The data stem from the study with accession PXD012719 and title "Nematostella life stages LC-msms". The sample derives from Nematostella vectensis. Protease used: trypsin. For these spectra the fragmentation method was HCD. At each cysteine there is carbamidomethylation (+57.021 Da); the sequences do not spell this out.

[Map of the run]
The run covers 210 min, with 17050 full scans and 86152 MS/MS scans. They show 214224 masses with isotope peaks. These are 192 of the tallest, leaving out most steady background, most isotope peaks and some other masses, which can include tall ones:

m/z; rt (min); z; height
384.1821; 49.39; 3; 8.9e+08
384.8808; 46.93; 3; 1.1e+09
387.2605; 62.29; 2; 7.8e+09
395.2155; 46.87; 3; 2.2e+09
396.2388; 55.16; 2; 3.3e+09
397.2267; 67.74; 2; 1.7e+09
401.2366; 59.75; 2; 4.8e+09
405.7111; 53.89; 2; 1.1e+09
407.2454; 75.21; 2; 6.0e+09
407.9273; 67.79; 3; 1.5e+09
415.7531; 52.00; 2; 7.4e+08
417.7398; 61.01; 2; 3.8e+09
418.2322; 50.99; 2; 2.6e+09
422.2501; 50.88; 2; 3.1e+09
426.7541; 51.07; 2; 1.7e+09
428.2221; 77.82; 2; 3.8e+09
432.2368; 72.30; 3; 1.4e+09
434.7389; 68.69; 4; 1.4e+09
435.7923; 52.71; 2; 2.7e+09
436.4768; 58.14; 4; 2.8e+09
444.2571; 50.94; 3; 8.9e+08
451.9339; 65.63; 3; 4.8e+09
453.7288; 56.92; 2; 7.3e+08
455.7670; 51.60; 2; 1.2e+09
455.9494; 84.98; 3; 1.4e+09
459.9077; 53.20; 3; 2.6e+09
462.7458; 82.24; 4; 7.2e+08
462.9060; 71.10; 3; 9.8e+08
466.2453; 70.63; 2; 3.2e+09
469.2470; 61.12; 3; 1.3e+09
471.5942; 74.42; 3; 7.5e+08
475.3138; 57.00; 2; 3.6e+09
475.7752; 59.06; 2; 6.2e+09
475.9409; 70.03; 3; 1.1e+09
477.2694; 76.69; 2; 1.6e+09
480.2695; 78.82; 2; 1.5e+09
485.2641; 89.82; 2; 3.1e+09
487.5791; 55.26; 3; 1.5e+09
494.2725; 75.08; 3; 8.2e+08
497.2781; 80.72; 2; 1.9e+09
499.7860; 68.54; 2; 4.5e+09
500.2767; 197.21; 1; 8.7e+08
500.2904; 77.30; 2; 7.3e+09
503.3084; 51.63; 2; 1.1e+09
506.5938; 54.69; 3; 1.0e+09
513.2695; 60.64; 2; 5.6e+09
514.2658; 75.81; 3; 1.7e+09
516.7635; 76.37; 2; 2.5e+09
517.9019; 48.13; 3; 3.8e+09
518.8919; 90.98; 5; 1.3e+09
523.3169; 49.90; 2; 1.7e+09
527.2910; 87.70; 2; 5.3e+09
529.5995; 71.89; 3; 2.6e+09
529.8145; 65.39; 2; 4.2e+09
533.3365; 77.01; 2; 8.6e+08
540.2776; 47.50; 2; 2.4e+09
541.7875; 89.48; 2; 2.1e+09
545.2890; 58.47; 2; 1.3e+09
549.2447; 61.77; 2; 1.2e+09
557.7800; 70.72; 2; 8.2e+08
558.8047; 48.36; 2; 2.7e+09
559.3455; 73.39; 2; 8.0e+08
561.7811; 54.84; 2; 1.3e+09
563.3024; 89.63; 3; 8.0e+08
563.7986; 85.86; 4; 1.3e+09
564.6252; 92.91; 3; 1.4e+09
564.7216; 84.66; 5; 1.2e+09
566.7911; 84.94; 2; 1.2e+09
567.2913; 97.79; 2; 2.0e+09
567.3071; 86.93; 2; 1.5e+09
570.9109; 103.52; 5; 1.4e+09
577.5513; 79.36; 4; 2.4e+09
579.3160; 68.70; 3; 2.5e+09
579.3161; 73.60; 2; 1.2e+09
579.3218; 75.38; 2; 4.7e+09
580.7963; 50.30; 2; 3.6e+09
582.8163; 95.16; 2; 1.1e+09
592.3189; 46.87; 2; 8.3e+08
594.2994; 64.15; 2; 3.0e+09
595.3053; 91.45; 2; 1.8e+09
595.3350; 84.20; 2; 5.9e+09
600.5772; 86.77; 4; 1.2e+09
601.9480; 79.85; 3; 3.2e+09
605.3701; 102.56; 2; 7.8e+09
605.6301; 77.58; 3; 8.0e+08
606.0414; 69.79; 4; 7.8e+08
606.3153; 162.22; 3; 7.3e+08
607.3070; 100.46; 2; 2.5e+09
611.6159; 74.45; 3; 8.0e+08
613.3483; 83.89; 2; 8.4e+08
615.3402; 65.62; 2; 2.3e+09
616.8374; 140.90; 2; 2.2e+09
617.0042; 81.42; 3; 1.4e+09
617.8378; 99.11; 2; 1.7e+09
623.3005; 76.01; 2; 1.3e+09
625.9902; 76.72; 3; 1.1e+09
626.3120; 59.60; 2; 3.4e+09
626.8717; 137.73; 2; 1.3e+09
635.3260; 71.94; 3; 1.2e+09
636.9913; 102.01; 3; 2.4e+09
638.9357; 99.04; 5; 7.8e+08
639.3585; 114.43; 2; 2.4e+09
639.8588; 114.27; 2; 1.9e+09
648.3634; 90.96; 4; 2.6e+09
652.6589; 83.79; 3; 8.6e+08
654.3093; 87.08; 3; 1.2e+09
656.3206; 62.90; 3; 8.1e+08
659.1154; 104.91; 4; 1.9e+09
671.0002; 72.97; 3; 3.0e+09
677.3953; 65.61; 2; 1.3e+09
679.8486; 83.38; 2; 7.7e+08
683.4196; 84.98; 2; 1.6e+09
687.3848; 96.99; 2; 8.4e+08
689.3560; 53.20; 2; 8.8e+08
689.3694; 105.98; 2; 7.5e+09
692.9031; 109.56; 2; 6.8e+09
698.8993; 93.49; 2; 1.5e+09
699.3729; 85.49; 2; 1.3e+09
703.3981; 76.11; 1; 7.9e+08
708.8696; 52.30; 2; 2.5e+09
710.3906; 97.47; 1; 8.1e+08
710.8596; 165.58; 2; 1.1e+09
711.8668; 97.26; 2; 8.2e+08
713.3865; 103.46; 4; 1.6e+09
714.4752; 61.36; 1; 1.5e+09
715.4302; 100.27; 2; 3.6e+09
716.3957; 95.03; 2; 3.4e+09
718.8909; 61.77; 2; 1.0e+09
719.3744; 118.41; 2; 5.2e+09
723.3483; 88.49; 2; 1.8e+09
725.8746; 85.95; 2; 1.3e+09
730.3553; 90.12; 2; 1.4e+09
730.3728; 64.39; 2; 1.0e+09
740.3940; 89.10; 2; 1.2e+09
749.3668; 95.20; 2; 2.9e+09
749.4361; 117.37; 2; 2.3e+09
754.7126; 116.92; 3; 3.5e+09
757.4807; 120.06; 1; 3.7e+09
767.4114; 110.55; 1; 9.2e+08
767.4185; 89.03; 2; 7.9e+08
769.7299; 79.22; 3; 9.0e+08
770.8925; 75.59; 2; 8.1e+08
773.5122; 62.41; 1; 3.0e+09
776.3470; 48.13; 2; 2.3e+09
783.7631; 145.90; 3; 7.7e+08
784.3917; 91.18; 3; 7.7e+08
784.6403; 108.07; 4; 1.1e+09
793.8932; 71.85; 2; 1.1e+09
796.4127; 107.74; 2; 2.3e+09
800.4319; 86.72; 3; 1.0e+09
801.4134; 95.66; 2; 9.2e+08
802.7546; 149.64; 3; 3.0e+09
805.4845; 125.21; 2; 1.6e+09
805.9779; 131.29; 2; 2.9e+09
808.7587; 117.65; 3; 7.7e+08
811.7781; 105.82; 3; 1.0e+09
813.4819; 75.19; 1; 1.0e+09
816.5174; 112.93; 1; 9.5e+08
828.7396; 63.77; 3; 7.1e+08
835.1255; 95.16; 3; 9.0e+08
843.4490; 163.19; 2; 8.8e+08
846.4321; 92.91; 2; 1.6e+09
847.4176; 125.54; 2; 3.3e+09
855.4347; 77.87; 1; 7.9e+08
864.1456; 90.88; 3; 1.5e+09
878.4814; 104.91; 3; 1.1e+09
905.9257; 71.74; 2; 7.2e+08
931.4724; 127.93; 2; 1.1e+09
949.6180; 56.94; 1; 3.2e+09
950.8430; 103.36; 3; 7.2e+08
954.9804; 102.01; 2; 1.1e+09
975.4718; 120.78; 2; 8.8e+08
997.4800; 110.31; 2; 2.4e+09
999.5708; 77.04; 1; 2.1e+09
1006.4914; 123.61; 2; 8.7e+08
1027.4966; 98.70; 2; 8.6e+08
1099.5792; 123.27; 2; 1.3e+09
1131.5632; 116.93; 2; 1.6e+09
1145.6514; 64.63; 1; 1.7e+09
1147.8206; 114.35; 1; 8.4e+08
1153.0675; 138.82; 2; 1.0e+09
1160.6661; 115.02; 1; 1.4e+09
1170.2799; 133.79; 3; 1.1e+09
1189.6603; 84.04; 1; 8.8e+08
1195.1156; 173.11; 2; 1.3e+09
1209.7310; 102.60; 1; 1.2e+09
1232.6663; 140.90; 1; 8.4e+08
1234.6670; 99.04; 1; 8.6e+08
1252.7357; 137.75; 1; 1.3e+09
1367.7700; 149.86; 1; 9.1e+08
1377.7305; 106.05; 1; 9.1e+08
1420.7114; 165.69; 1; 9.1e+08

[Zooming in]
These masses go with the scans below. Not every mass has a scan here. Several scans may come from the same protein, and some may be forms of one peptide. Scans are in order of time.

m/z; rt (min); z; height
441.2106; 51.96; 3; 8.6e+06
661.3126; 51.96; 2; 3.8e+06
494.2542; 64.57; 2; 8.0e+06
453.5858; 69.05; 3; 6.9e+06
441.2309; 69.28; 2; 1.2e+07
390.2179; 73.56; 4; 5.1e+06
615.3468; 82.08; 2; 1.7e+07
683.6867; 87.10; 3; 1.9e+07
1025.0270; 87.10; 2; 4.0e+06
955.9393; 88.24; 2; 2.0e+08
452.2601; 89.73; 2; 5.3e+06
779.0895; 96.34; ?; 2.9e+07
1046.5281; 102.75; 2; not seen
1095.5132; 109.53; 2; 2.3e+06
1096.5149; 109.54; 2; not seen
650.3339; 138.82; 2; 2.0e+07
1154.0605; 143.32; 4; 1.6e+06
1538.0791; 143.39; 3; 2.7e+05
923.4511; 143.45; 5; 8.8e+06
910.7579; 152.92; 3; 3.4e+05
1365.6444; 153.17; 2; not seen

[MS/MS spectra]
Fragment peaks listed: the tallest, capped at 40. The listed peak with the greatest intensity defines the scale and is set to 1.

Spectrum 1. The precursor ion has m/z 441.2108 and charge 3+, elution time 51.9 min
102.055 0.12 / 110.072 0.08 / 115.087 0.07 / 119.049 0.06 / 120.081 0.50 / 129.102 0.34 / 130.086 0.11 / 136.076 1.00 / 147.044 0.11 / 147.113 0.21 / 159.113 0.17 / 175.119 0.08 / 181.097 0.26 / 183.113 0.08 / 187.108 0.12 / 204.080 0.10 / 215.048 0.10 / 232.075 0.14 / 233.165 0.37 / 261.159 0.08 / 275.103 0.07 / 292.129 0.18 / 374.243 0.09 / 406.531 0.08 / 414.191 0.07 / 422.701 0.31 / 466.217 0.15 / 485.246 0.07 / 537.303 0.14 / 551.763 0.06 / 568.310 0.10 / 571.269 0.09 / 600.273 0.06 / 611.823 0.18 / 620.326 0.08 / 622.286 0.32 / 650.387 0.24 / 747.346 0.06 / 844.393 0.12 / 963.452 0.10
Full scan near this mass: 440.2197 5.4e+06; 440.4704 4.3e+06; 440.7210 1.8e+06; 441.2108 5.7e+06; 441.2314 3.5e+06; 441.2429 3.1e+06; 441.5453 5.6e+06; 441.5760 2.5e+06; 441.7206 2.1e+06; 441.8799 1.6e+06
Peak identities: [(110.072, "immonium H"), (120.081, "immonium F"), (129.102, "y1-H2O"), (130.086, "y1-NH3"), (136.076, "immonium Y"), (147.113, "y1"), (159.113, "int VS-CO"), (187.108, "int VS"), (275.103, "b2-NH3"), (292.129, "b2"), (414.191, "y7-NH3++"), (422.701, "y7++"), (466.217, "y8++"), (485.246, "y4"), (571.269, "y10-NH3++"), (600.273, "y5"), (747.346, "y6"), (844.393, "y7")]
Candidate peptides: {"YQVSPFDHSNK": "99%"}
From: Multifunctional fusion protein (NEMVEDRAFT_v1g186547, A7S7A5)

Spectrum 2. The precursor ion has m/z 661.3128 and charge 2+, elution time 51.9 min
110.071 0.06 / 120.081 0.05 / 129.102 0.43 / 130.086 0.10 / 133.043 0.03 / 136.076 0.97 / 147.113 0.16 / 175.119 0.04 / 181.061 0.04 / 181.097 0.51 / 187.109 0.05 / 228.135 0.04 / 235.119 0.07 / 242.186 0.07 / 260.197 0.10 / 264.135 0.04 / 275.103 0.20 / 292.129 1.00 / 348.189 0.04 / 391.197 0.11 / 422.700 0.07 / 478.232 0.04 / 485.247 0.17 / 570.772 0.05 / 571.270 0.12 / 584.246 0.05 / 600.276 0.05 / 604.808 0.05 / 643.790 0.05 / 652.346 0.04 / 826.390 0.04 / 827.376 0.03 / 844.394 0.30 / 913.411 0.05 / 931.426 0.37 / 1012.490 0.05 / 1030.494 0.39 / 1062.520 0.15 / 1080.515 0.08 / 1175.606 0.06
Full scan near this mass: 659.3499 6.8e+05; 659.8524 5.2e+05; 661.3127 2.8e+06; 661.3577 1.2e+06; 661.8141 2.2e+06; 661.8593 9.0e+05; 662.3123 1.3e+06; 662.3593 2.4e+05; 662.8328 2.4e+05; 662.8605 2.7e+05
The same neutral mass as scan 1, at another charge and at about the same time. Recurring here: that scan's b2, y1, y4, y5, y7 and y7++.
Peak identities: [(110.071, "immonium H"), (120.081, "immonium F"), (129.102, "y1-H2O"), (130.086, "y1-NH3"), (136.076, "immonium Y"), (147.113, "y1"), (187.109, "int VS"), (228.135, "int QV"), (264.135, "a2"), (275.103, "b2-NH3"), (292.129, "b2"), (348.189, "y3"), (391.197, "b3"), (422.700, "y7++"), (478.232, "b4"), (485.247, "y4"), (570.772, "y10-H2O++"), (571.270, "y10-NH3++"), (584.246, "int PFDHS"), (600.276, "y5"), (826.390, "y7-H2O"), (827.376, "y7-NH3"), (844.394, "y7"), (913.411, "y8-H2O"), (931.426, "y8"), (1012.490, "y9-H2O"), (1030.494, "y9")]
Candidate peptides: {"YQVSPFDHSNK": "99%"}
From: Multifunctional fusion protein (NEMVEDRAFT_v1g186547, A7S7A5)

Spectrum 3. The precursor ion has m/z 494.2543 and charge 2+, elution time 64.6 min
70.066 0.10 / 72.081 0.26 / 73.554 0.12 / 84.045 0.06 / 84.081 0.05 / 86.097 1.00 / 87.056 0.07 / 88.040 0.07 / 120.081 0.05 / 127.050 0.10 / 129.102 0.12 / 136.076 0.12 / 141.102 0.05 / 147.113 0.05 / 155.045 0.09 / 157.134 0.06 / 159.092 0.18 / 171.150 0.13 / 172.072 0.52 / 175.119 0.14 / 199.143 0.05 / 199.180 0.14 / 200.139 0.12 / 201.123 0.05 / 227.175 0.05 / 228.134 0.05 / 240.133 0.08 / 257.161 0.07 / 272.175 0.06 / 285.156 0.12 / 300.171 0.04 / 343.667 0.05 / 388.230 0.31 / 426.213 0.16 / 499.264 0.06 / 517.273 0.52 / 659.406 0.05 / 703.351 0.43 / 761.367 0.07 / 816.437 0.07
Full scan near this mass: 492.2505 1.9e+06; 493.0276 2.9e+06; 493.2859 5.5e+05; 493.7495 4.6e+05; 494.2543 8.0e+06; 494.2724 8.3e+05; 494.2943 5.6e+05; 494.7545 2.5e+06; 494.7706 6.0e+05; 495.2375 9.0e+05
Peak identities: [(72.081, "immonium V"), (84.045, "immonium E-H2O"), (86.097, "immonium L/I"), (87.056, "immonium N"), (155.045, "b2-NH3"), (159.092, "immonium W"), (172.072, "b2"), (175.119, "y1"), (200.139, "int NL-CO"), (228.134, "int NL"), (257.161, "a3"), (272.175, "int LW-CO"), (285.156, "b3"), (300.171, "int LW"), (343.667, "y6-NH3++"), (388.230, "y4"), (499.264, "y5-H2O"), (517.273, "y5"), (703.351, "y6"), (816.437, "y7")]
Candidate peptides: {"GNLWEGGVR": "99%"}
From: Sulfatase N-terminal domain-containing protein (NEMVEDRAFT_v1g139297, A7SZM0)

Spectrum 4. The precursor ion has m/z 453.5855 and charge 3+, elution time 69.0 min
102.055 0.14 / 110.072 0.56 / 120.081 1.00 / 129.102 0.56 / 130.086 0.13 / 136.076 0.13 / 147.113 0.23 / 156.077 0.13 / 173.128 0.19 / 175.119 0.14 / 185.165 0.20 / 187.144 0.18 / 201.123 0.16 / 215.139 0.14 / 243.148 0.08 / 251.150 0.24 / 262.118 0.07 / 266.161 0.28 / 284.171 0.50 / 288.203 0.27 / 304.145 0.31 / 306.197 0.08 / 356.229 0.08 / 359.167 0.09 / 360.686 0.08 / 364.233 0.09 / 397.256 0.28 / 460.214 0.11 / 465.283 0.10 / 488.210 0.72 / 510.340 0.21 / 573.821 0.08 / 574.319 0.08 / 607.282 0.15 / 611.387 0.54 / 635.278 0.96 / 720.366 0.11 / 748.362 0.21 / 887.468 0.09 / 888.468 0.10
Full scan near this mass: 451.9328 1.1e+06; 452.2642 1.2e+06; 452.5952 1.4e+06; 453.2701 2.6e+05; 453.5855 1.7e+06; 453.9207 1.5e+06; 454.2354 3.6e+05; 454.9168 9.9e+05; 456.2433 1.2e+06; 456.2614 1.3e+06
Peak identities: [(102.055, "immonium E"), (110.072, "immonium H"), (120.081, "immonium F"), (129.102, "y1-H2O"), (130.086, "y1-NH3"), (147.113, "y1"), (187.144, "int LT-CO"), (215.139, "int LT"), (251.150, "int IH"), (266.161, "y2-H2O"), (284.171, "y2"), (306.197, "y5++"), (359.167, "b3"), (364.233, "int LIH"), (397.256, "y3"), (460.214, "a4"), (465.283, "int TLIH"), (488.210, "b4"), (510.340, "y4"), (607.282, "a5"), (611.387, "y5"), (635.278, "b5"), (720.366, "a6"), (748.362, "b6")]
Candidate peptides: {"SRDEFLTLIHK": "99%"}
From: GTP cyclohydrolase 1 (NEMVEDRAFT_v1g199909, A7RNY6)

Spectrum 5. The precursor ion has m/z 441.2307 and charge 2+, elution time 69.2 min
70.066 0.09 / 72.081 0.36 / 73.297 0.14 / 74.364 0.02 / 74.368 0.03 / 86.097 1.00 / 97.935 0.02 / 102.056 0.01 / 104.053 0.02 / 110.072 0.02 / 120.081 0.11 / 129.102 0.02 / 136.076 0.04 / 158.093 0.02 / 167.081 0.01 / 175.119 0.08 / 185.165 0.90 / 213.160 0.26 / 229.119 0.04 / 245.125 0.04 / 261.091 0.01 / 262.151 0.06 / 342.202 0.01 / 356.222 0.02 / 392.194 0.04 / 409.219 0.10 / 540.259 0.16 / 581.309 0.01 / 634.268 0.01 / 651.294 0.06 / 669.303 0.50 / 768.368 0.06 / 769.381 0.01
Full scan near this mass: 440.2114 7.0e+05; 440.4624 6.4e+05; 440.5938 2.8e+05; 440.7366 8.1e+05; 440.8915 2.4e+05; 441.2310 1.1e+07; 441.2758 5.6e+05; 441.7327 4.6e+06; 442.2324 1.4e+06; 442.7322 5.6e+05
Peak identities: [(72.081, "immonium V"), (86.097, "immonium L/I"), (102.056, "immonium E"), (104.053, "immonium M"), (120.081, "immonium F"), (158.093, "y1-NH3"), (175.119, "y1"), (185.165, "a2"), (213.160, "b2"), (229.119, "int VE"), (245.125, "y2-NH3"), (261.091, "int EM"), (262.151, "y2"), (342.202, "b3"), (392.194, "y3-NH3"), (409.219, "y3"), (540.259, "y4"), (651.294, "y5-H2O"), (669.303, "y5"), (768.368, "y6")]
Candidate peptides: {"LVEMFSR": "98%"}
From: GTP cyclohydrolase 1 (NEMVEDRAFT_v1g199909, A7RNY6)

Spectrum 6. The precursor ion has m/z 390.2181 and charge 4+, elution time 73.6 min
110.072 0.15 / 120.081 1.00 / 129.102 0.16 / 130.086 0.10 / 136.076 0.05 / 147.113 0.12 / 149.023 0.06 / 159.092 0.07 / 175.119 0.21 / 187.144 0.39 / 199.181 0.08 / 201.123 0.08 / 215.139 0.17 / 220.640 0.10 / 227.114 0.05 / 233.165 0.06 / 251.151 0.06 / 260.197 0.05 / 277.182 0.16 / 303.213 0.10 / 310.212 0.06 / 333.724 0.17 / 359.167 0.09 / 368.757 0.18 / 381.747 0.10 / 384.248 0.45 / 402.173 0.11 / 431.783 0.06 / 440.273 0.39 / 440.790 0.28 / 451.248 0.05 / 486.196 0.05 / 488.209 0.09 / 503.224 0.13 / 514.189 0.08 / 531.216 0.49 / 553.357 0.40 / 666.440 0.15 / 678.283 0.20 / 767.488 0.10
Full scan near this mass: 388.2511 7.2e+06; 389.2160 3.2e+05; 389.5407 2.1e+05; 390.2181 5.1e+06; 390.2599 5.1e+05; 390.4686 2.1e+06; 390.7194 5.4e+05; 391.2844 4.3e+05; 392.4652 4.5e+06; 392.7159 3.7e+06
Peak identities: [(110.072, "immonium H"), (120.081, "immonium F"), (175.119, "y1"), (187.144, "int LT-CO"), (215.139, "int LT"), (220.640, "y3++"), (251.151, "int IH"), (277.182, "y4++"), (303.213, "y2"), (333.724, "y5++"), (384.248, "y6++"), (402.173, "b3"), (431.783, "y7-H2O++"), (440.273, "y3"), (440.790, "y7++"), (503.224, "a4"), (514.189, "b4-NH3"), (531.216, "b4"), (553.357, "y4"), (666.440, "y5"), (678.283, "b5"), (767.488, "y6")]
Candidate peptides: {"[Carbamyl]-SRDEFLTLIHKR": "75%"}
From: GTP cyclohydrolase 1 (NEMVEDRAFT_v1g199909, A7RNY6), if the peptide is right

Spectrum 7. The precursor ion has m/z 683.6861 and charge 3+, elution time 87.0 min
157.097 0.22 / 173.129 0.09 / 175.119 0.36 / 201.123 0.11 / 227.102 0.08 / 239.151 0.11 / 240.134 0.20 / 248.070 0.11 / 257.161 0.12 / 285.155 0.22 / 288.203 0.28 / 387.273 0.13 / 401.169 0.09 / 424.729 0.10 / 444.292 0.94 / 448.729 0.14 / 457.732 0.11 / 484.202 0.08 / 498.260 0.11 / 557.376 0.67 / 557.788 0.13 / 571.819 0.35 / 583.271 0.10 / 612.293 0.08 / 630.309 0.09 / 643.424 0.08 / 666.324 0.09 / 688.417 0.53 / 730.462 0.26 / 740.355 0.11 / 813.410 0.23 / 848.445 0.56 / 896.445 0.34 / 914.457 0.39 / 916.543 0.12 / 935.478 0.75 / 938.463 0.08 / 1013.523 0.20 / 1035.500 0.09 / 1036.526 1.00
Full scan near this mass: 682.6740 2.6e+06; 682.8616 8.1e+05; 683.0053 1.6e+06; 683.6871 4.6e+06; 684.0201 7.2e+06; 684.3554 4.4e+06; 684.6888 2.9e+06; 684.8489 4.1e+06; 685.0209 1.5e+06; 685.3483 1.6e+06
Peak identities: [(157.097, "b2"), (173.129, "int TV-CO"), (175.119, "y1"), (201.123, "int TV"), (248.070, "int SC"), (257.161, "a3"), (285.155, "b3"), (288.203, "y2"), (387.273, "y3"), (401.169, "int PSSE"), (424.729, "y7++"), (444.292, "y4"), (448.729, "b9-H2O++"), (457.732, "b9++"), (498.260, "b10-H2O++"), (557.376, "y5"), (557.788, "b11++"), (688.417, "y6"), (813.410, "b8"), (848.445, "y7"), (896.445, "b9-H2O"), (914.457, "b9"), (935.478, "y8"), (938.463, "y17-NH3++"), (1013.523, "b10"), (1036.526, "y9")]
Candidate peptides: {"GVQKPSSETVTSCMLGVLR": "99%"}
From: GTP cyclohydrolase 1 (NEMVEDRAFT_v1g199909, A7RNY6)

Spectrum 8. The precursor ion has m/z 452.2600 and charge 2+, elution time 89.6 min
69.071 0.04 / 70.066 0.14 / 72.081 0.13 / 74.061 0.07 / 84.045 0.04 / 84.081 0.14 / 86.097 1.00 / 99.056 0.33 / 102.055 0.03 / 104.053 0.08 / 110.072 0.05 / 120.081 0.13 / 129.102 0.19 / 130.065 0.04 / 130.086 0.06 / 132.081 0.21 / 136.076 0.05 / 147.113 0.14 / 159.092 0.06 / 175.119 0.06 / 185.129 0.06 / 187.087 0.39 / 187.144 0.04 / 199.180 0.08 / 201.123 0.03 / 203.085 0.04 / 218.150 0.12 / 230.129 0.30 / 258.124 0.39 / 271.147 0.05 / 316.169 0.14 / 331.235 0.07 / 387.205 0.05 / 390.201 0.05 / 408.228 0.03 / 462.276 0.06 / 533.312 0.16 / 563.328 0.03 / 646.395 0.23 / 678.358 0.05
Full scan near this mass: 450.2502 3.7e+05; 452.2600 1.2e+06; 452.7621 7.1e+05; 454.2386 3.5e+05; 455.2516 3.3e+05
Peak identities: [(84.081, "immonium K-NH3"), (86.097, "immonium L/I"), (104.053, "immonium M"), (129.102, "y1-H2O"), (130.086, "y1-NH3"), (147.113, "y1"), (159.092, "immonium W"), (185.129, "int IA"), (201.123, "y2-NH3"), (203.085, "int AM"), (218.150, "y2"), (230.129, "a2"), (258.124, "b2"), (316.169, "int IAM"), (331.235, "y3"), (387.205, "int AMLA"), (408.228, "y7-NH3++"), (462.276, "y4"), (533.312, "y5"), (646.395, "y6")]
Candidate peptides: {"AWIAMLAK": "99%"}
From: Glutathione S-transferase omega (NEMVEDRAFT_v1g83876, A7RJG9)

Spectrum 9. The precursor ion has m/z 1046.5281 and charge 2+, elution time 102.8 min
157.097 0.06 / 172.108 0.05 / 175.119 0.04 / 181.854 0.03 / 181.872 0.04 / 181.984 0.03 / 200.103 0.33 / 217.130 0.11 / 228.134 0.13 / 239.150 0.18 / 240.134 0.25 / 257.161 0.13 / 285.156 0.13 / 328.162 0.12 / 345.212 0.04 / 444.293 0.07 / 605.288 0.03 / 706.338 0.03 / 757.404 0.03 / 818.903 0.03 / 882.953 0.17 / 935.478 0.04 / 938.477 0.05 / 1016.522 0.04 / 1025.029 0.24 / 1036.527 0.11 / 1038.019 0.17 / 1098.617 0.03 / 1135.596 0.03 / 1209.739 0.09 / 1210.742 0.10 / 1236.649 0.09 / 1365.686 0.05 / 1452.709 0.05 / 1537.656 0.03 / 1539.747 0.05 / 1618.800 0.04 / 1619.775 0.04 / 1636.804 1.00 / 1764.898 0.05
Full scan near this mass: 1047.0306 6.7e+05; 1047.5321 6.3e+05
Against scan 7, the neutral mass is about 43.01 Da heavier. Recurring here: that scan's y1, y4, y8 and y9. Shifted by that mass: that scan's b2 to 200.103, b3 to 328.162.
Peak identities: [(157.097, "int GV"), (172.108, "a2"), (175.119, "y1"), (200.103, "b2"), (228.134, "int VQ"), (257.161, "int QK"), (328.162, "b3"), (444.293, "y4"), (818.903, "y15++"), (882.953, "y16++"), (935.478, "y8"), (938.477, "y17-NH3++"), (1036.527, "y9"), (1038.019, "prec-NH3++"), (1135.596, "y10"), (1236.649, "y11"), (1365.686, "y12"), (1452.709, "y13"), (1539.747, "y14"), (1618.800, "y15-H2O"), (1619.775, "y15-NH3"), (1636.804, "y15"), (1764.898, "y16")]
Candidate peptides: {"[Carbamyl]-GVQKPSSETVTSCMLGVLR": "85%"}
From: GTP cyclohydrolase 1 (NEMVEDRAFT_v1g199909, A7RNY6)

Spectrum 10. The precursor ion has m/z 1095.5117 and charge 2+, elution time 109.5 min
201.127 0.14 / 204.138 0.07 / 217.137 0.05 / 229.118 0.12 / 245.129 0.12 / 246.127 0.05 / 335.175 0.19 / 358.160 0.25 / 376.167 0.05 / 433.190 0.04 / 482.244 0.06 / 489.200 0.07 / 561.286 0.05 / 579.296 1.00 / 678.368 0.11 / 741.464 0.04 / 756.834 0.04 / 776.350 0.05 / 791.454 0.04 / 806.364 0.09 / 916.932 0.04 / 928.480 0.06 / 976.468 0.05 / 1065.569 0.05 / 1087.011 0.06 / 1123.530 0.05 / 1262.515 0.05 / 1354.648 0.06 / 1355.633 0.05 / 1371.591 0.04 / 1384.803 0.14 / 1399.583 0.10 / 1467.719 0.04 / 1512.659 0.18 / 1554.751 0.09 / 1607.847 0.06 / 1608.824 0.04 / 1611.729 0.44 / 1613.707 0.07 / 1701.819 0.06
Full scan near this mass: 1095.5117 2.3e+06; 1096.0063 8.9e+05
Peak identities: [(201.127, "a2"), (204.138, "y2"), (229.118, "b2"), (245.129, "int PF"), (335.175, "y3"), (358.160, "b3"), (376.167, "int PFM"), (433.190, "int PFMG"), (482.244, "y4"), (489.200, "b4"), (579.296, "y5"), (678.368, "y6"), (756.834, "b12++"), (791.454, "y7"), (806.364, "b13++"), (916.932, "y15++"), (1065.569, "y9"), (1087.011, "prec-NH3++"), (1262.515, "b10"), (1354.648, "y11"), (1371.591, "a11"), (1399.583, "b11"), (1467.719, "y12"), (1512.659, "b12"), (1554.751, "y13"), (1611.729, "b13"), (1701.819, "y14")]
Candidate peptides: {"DIEMFSLCEHHLVPFMGK": "99%"}
From: GTP cyclohydrolase 1 (NEMVEDRAFT_v1g199909, A7RNY6)

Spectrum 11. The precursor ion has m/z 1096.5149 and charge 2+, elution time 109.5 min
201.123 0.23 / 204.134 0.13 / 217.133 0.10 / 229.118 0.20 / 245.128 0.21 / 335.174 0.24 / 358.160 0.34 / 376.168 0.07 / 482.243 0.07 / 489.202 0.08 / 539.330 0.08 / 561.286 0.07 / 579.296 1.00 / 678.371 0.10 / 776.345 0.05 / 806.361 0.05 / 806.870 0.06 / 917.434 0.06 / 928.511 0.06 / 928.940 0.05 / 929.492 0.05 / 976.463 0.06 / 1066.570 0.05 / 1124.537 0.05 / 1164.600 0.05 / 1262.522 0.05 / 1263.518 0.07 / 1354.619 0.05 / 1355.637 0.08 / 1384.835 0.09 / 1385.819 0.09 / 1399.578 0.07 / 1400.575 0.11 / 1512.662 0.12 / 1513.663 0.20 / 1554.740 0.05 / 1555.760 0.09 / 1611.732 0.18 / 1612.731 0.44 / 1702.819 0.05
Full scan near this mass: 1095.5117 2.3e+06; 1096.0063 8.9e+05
Peak identities: [(201.123, "a2"), (204.134, "y2"), (217.133, "int PF-CO"), (229.118, "b2"), (245.128, "int PF"), (335.174, "y3"), (358.160, "b3"), (376.168, "int PFM"), (482.243, "y4"), (489.202, "b4"), (579.296, "y5"), (806.361, "b13++"), (928.511, "y8"), (1262.522, "b10"), (1263.518, "b10 M+1"), (1399.578, "b11"), (1400.575, "b11 M+1"), (1512.662, "b12"), (1513.663, "b12 M+1"), (1611.732, "b13"), (1612.731, "b13 M+1")]
Candidate peptides: {"DIEMFSLCEHHLVPFMGK isolated at M+2": "99%"}
From: GTP cyclohydrolase 1 (NEMVEDRAFT_v1g199909, A7RNY6)

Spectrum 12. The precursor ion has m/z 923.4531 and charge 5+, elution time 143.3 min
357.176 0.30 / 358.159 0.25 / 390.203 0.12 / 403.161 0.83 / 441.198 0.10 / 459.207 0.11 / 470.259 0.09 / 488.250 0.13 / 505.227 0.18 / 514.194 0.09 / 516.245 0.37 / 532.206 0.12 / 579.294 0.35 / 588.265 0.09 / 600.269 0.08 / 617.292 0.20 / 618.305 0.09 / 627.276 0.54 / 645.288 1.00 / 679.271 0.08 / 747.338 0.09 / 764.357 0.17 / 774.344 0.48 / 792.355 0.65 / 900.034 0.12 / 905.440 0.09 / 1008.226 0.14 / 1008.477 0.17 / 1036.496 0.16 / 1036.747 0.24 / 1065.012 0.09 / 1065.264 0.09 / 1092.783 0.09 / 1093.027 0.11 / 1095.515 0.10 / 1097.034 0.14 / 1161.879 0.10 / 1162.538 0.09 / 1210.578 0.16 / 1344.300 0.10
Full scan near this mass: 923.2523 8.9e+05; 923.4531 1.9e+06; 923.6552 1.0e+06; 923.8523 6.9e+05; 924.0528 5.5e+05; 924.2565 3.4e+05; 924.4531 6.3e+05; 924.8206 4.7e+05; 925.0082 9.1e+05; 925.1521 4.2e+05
Peak identities: [(357.176, "b3"), (470.259, "b4"), (579.294, "y5"), (1095.515, "y18++"), (1210.578, "y30+++")]
Candidate peptides: {"VQEILNDAVFDEDHDELVIVKDIEMFSLCEHHLVPFMGK isolated at M+2": "55%"}
From: GTP cyclohydrolase 1 (NEMVEDRAFT_v1g199909, A7RNY6), if the peptide is right

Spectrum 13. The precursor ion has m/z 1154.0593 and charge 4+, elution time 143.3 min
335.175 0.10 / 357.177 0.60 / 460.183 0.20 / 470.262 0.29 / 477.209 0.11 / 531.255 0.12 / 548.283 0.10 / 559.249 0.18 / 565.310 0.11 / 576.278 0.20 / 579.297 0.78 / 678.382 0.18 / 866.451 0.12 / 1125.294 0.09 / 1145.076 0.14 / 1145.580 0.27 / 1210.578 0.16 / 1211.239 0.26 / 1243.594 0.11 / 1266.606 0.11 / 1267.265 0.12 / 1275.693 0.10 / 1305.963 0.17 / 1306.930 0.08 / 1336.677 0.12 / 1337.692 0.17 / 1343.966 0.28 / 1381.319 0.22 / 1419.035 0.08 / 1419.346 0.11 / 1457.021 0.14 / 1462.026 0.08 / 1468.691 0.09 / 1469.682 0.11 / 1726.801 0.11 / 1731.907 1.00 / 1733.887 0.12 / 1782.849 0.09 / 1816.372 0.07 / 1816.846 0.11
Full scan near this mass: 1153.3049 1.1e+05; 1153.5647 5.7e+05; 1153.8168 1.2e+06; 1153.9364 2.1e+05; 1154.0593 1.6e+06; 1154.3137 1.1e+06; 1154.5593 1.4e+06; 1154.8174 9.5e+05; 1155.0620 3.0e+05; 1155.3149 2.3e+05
Peak identities: [(335.175, "y3"), (357.177, "b3"), (470.262, "b4"), (579.297, "y5"), (1210.578, "y30+++"), (1243.594, "y31+++"), (1267.265, "y32+++"), (1381.319, "y35+++"), (1419.035, "y36+++"), (1462.026, "y37+++")]
Candidate peptides: {"VQEILNDAVFDEDHDELVIVKDIEMFSLCEHHLVPFMGK isolated at M+2": "35%", "VQEILN[Deamidated]DAVFDEDHDELVIVKDIEMFSLCEHHLVPFMGK isolated at M+1": "25%"}
From: GTP cyclohydrolase 1 (NEMVEDRAFT_v1g199909, A7RNY6), if the peptide is right

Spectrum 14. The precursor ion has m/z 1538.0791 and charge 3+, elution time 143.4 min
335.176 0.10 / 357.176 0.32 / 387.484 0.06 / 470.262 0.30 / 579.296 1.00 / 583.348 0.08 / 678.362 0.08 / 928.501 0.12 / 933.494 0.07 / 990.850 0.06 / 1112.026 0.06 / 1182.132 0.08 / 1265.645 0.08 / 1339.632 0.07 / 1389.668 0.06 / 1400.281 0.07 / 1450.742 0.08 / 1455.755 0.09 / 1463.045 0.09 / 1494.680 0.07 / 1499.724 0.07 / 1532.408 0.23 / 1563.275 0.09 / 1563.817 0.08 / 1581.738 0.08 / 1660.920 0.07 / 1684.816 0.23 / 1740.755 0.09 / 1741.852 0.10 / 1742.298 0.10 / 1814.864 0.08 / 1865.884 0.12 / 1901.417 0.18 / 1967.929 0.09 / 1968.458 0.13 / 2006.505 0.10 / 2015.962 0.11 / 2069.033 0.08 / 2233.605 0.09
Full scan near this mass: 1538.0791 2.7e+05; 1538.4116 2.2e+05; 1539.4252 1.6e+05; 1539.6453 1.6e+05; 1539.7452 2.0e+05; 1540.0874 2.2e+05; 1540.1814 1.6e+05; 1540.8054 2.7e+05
Peak identities: [(335.176, "y3"), (357.176, "b3"), (470.262, "b4"), (579.296, "y5"), (583.348, "b5"), (678.362, "y6"), (928.501, "y8"), (1265.645, "y21++"), (1684.816, "y14-NH3"), (1740.755, "b15"), (1741.852, "y29++"), (1814.864, "y15-H2O")]
Candidate peptides: {"VQEILNDAVFDEDHDELVIVKDIEMFSLCEHHLVPFMGK isolated at M+1": "80%", "VQEILN[Deamidated]DAVFDEDHDELVIVKDIEMFSLCEHHLVPFMGK": "10%"}
From: GTP cyclohydrolase 1 (NEMVEDRAFT_v1g199909, A7RNY6)

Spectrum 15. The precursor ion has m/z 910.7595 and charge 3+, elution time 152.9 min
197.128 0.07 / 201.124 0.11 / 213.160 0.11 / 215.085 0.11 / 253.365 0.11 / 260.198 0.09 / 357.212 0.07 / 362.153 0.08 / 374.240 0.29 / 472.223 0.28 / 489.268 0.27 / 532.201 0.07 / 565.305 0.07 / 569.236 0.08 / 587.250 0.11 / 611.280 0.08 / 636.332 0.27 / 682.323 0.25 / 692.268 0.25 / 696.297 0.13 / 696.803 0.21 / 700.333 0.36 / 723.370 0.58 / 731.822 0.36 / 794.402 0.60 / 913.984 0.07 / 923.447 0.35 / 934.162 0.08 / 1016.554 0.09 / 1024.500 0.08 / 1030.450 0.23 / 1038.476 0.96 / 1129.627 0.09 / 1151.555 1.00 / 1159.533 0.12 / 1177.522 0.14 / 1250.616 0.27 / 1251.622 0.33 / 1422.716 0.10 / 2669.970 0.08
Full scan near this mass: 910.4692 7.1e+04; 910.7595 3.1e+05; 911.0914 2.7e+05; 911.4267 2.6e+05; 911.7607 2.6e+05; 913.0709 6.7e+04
Peak identities: [(197.128, "int PV"), (213.160, "int VI"), (260.198, "y2"), (357.212, "y3-NH3"), (374.240, "y3"), (472.223, "b5"), (489.268, "y4"), (569.236, "b6-H2O"), (587.250, "b6"), (636.332, "y5"), (682.323, "b7-H2O"), (700.333, "b7"), (723.370, "y6"), (794.402, "y7"), (923.447, "y8"), (1030.450, "b10"), (1038.476, "y9"), (1151.555, "y10"), (1177.522, "b11"), (1250.616, "y11"), (1251.622, "y11 M+1"), (1422.716, "y13")]
Candidate peptides: {"MGSPVDIDNTFMTAVIDEASFDNIK": "99%"}
From: Multifunctional fusion protein (NEMVEDRAFT_v1g186547, A7S7A5)

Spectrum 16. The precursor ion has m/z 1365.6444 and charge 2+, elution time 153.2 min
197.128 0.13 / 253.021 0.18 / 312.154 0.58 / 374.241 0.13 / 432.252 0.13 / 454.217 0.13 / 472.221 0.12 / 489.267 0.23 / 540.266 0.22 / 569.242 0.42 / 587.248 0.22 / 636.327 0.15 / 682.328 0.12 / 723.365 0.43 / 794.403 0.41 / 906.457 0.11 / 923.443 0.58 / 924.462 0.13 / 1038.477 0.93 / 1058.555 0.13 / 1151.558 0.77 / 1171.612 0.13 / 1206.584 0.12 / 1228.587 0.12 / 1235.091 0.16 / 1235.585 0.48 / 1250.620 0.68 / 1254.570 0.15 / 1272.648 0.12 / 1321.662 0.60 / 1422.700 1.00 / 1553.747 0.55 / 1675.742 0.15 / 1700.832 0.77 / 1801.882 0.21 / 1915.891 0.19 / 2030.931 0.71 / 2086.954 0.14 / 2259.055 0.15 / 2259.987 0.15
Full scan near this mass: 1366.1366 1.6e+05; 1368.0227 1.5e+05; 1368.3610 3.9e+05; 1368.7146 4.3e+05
The same neutral mass as scan 15, at another charge and at about the same time. Recurring here: that scan's y5, y6, y7, y8, y9, y10, y11 and y13.
Peak identities: [(197.128, "int PV"), (312.154, "int PVD"), (374.241, "y3"), (454.217, "b5-H2O"), (472.221, "b5"), (489.267, "y4"), (540.266, "int PVDID"), (569.242, "b6-H2O"), (587.248, "b6"), (636.327, "y5"), (682.328, "b7-H2O"), (723.365, "y6"), (794.403, "y7"), (923.443, "y8"), (1038.477, "y9"), (1151.558, "y10"), (1250.620, "y11"), (1321.662, "y12"), (1422.700, "y13"), (1553.747, "y14"), (1700.832, "y15"), (1801.882, "y16"), (1915.891, "y17"), (2030.931, "y18"), (2259.055, "y20")]
Candidate peptides: {"MGSPVDIDNTFMTAVIDEASFDNIK": "90%"}
From: Multifunctional fusion protein (NEMVEDRAFT_v1g186547, A7S7A5)

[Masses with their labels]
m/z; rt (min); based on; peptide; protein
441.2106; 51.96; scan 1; YQVSPFDHSNK; Multifunctional fusion protein (A7S7A5)
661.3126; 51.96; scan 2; YQVSPFDHSNK; Multifunctional fusion protein (A7S7A5)
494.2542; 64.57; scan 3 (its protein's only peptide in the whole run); GNLWEGGVR; Sulfatase N-terminal domain-containing protein (A7SZM0) (rests on one peptide)
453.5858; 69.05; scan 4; SRDEFLTLIHK; GTP cyclohydrolase 1 (A7RNY6)
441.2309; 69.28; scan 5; LVEMFSR; GTP cyclohydrolase 1 (A7RNY6)
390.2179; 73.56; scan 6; [Carbamyl]-SRDEFLTLIHKR (uncertain); GTP cyclohydrolase 1 (A7RNY6), if the peptide is right
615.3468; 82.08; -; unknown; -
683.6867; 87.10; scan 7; GVQKPSSETVTSCMLGVLR; GTP cyclohydrolase 1 (A7RNY6)
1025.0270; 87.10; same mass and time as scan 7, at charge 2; GVQKPSSETVTSCMLGVLR; GTP cyclohydrolase 1 (A7RNY6)
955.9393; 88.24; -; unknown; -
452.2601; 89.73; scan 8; AWIAMLAK; Glutathione S-transferase omega (A7RJG9)
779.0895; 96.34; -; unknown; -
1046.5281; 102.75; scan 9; [Carbamyl]-GVQKPSSETVTSCMLGVLR; GTP cyclohydrolase 1 (A7RNY6)
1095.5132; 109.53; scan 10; DIEMFSLCEHHLVPFMGK; GTP cyclohydrolase 1 (A7RNY6)
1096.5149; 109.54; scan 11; DIEMFSLCEHHLVPFMGK isolated at M+2; GTP cyclohydrolase 1 (A7RNY6)
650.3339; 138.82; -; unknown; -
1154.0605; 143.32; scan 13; VQEILNDAVFDEDHDELVIVKDIEMFSLCEHHLVPFMGK isolated at M+2 (only a guess); GTP cyclohydrolase 1 (A7RNY6), if the peptide is right
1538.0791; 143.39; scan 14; VQEILNDAVFDEDHDELVIVKDIEMFSLCEHHLVPFMGK isolated at M+1 (uncertain); GTP cyclohydrolase 1 (A7RNY6)
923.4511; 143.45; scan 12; VQEILNDAVFDEDHDELVIVKDIEMFSLCEHHLVPFMGK isolated at M+2 (uncertain); GTP cyclohydrolase 1 (A7RNY6), if the peptide is right
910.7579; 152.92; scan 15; MGSPVDIDNTFMTAVIDEASFDNIK; Multifunctional fusion protein (A7S7A5)
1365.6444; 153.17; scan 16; MGSPVDIDNTFMTAVIDEASFDNIK; Multifunctional fusion protein (A7S7A5)

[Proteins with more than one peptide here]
- Scans 1, 2, 15 and 16: 2 peptides of Multifunctional fusion protein (NEMVEDRAFT_v1g186547, A7S7A5). These scans cover residues 69-79 and 367-391 of its 553 residues.
- Scans 4, 5, 7, 9, 10, 11 and 14: 5 peptides of GTP cyclohydrolase 1 (NEMVEDRAFT_v1g199909, A7RNY6). These scans cover residues 68-106, 126-132, 172-190 and 195-205 of its 208 residues. Scans 6, 12 and 13 may belong here too.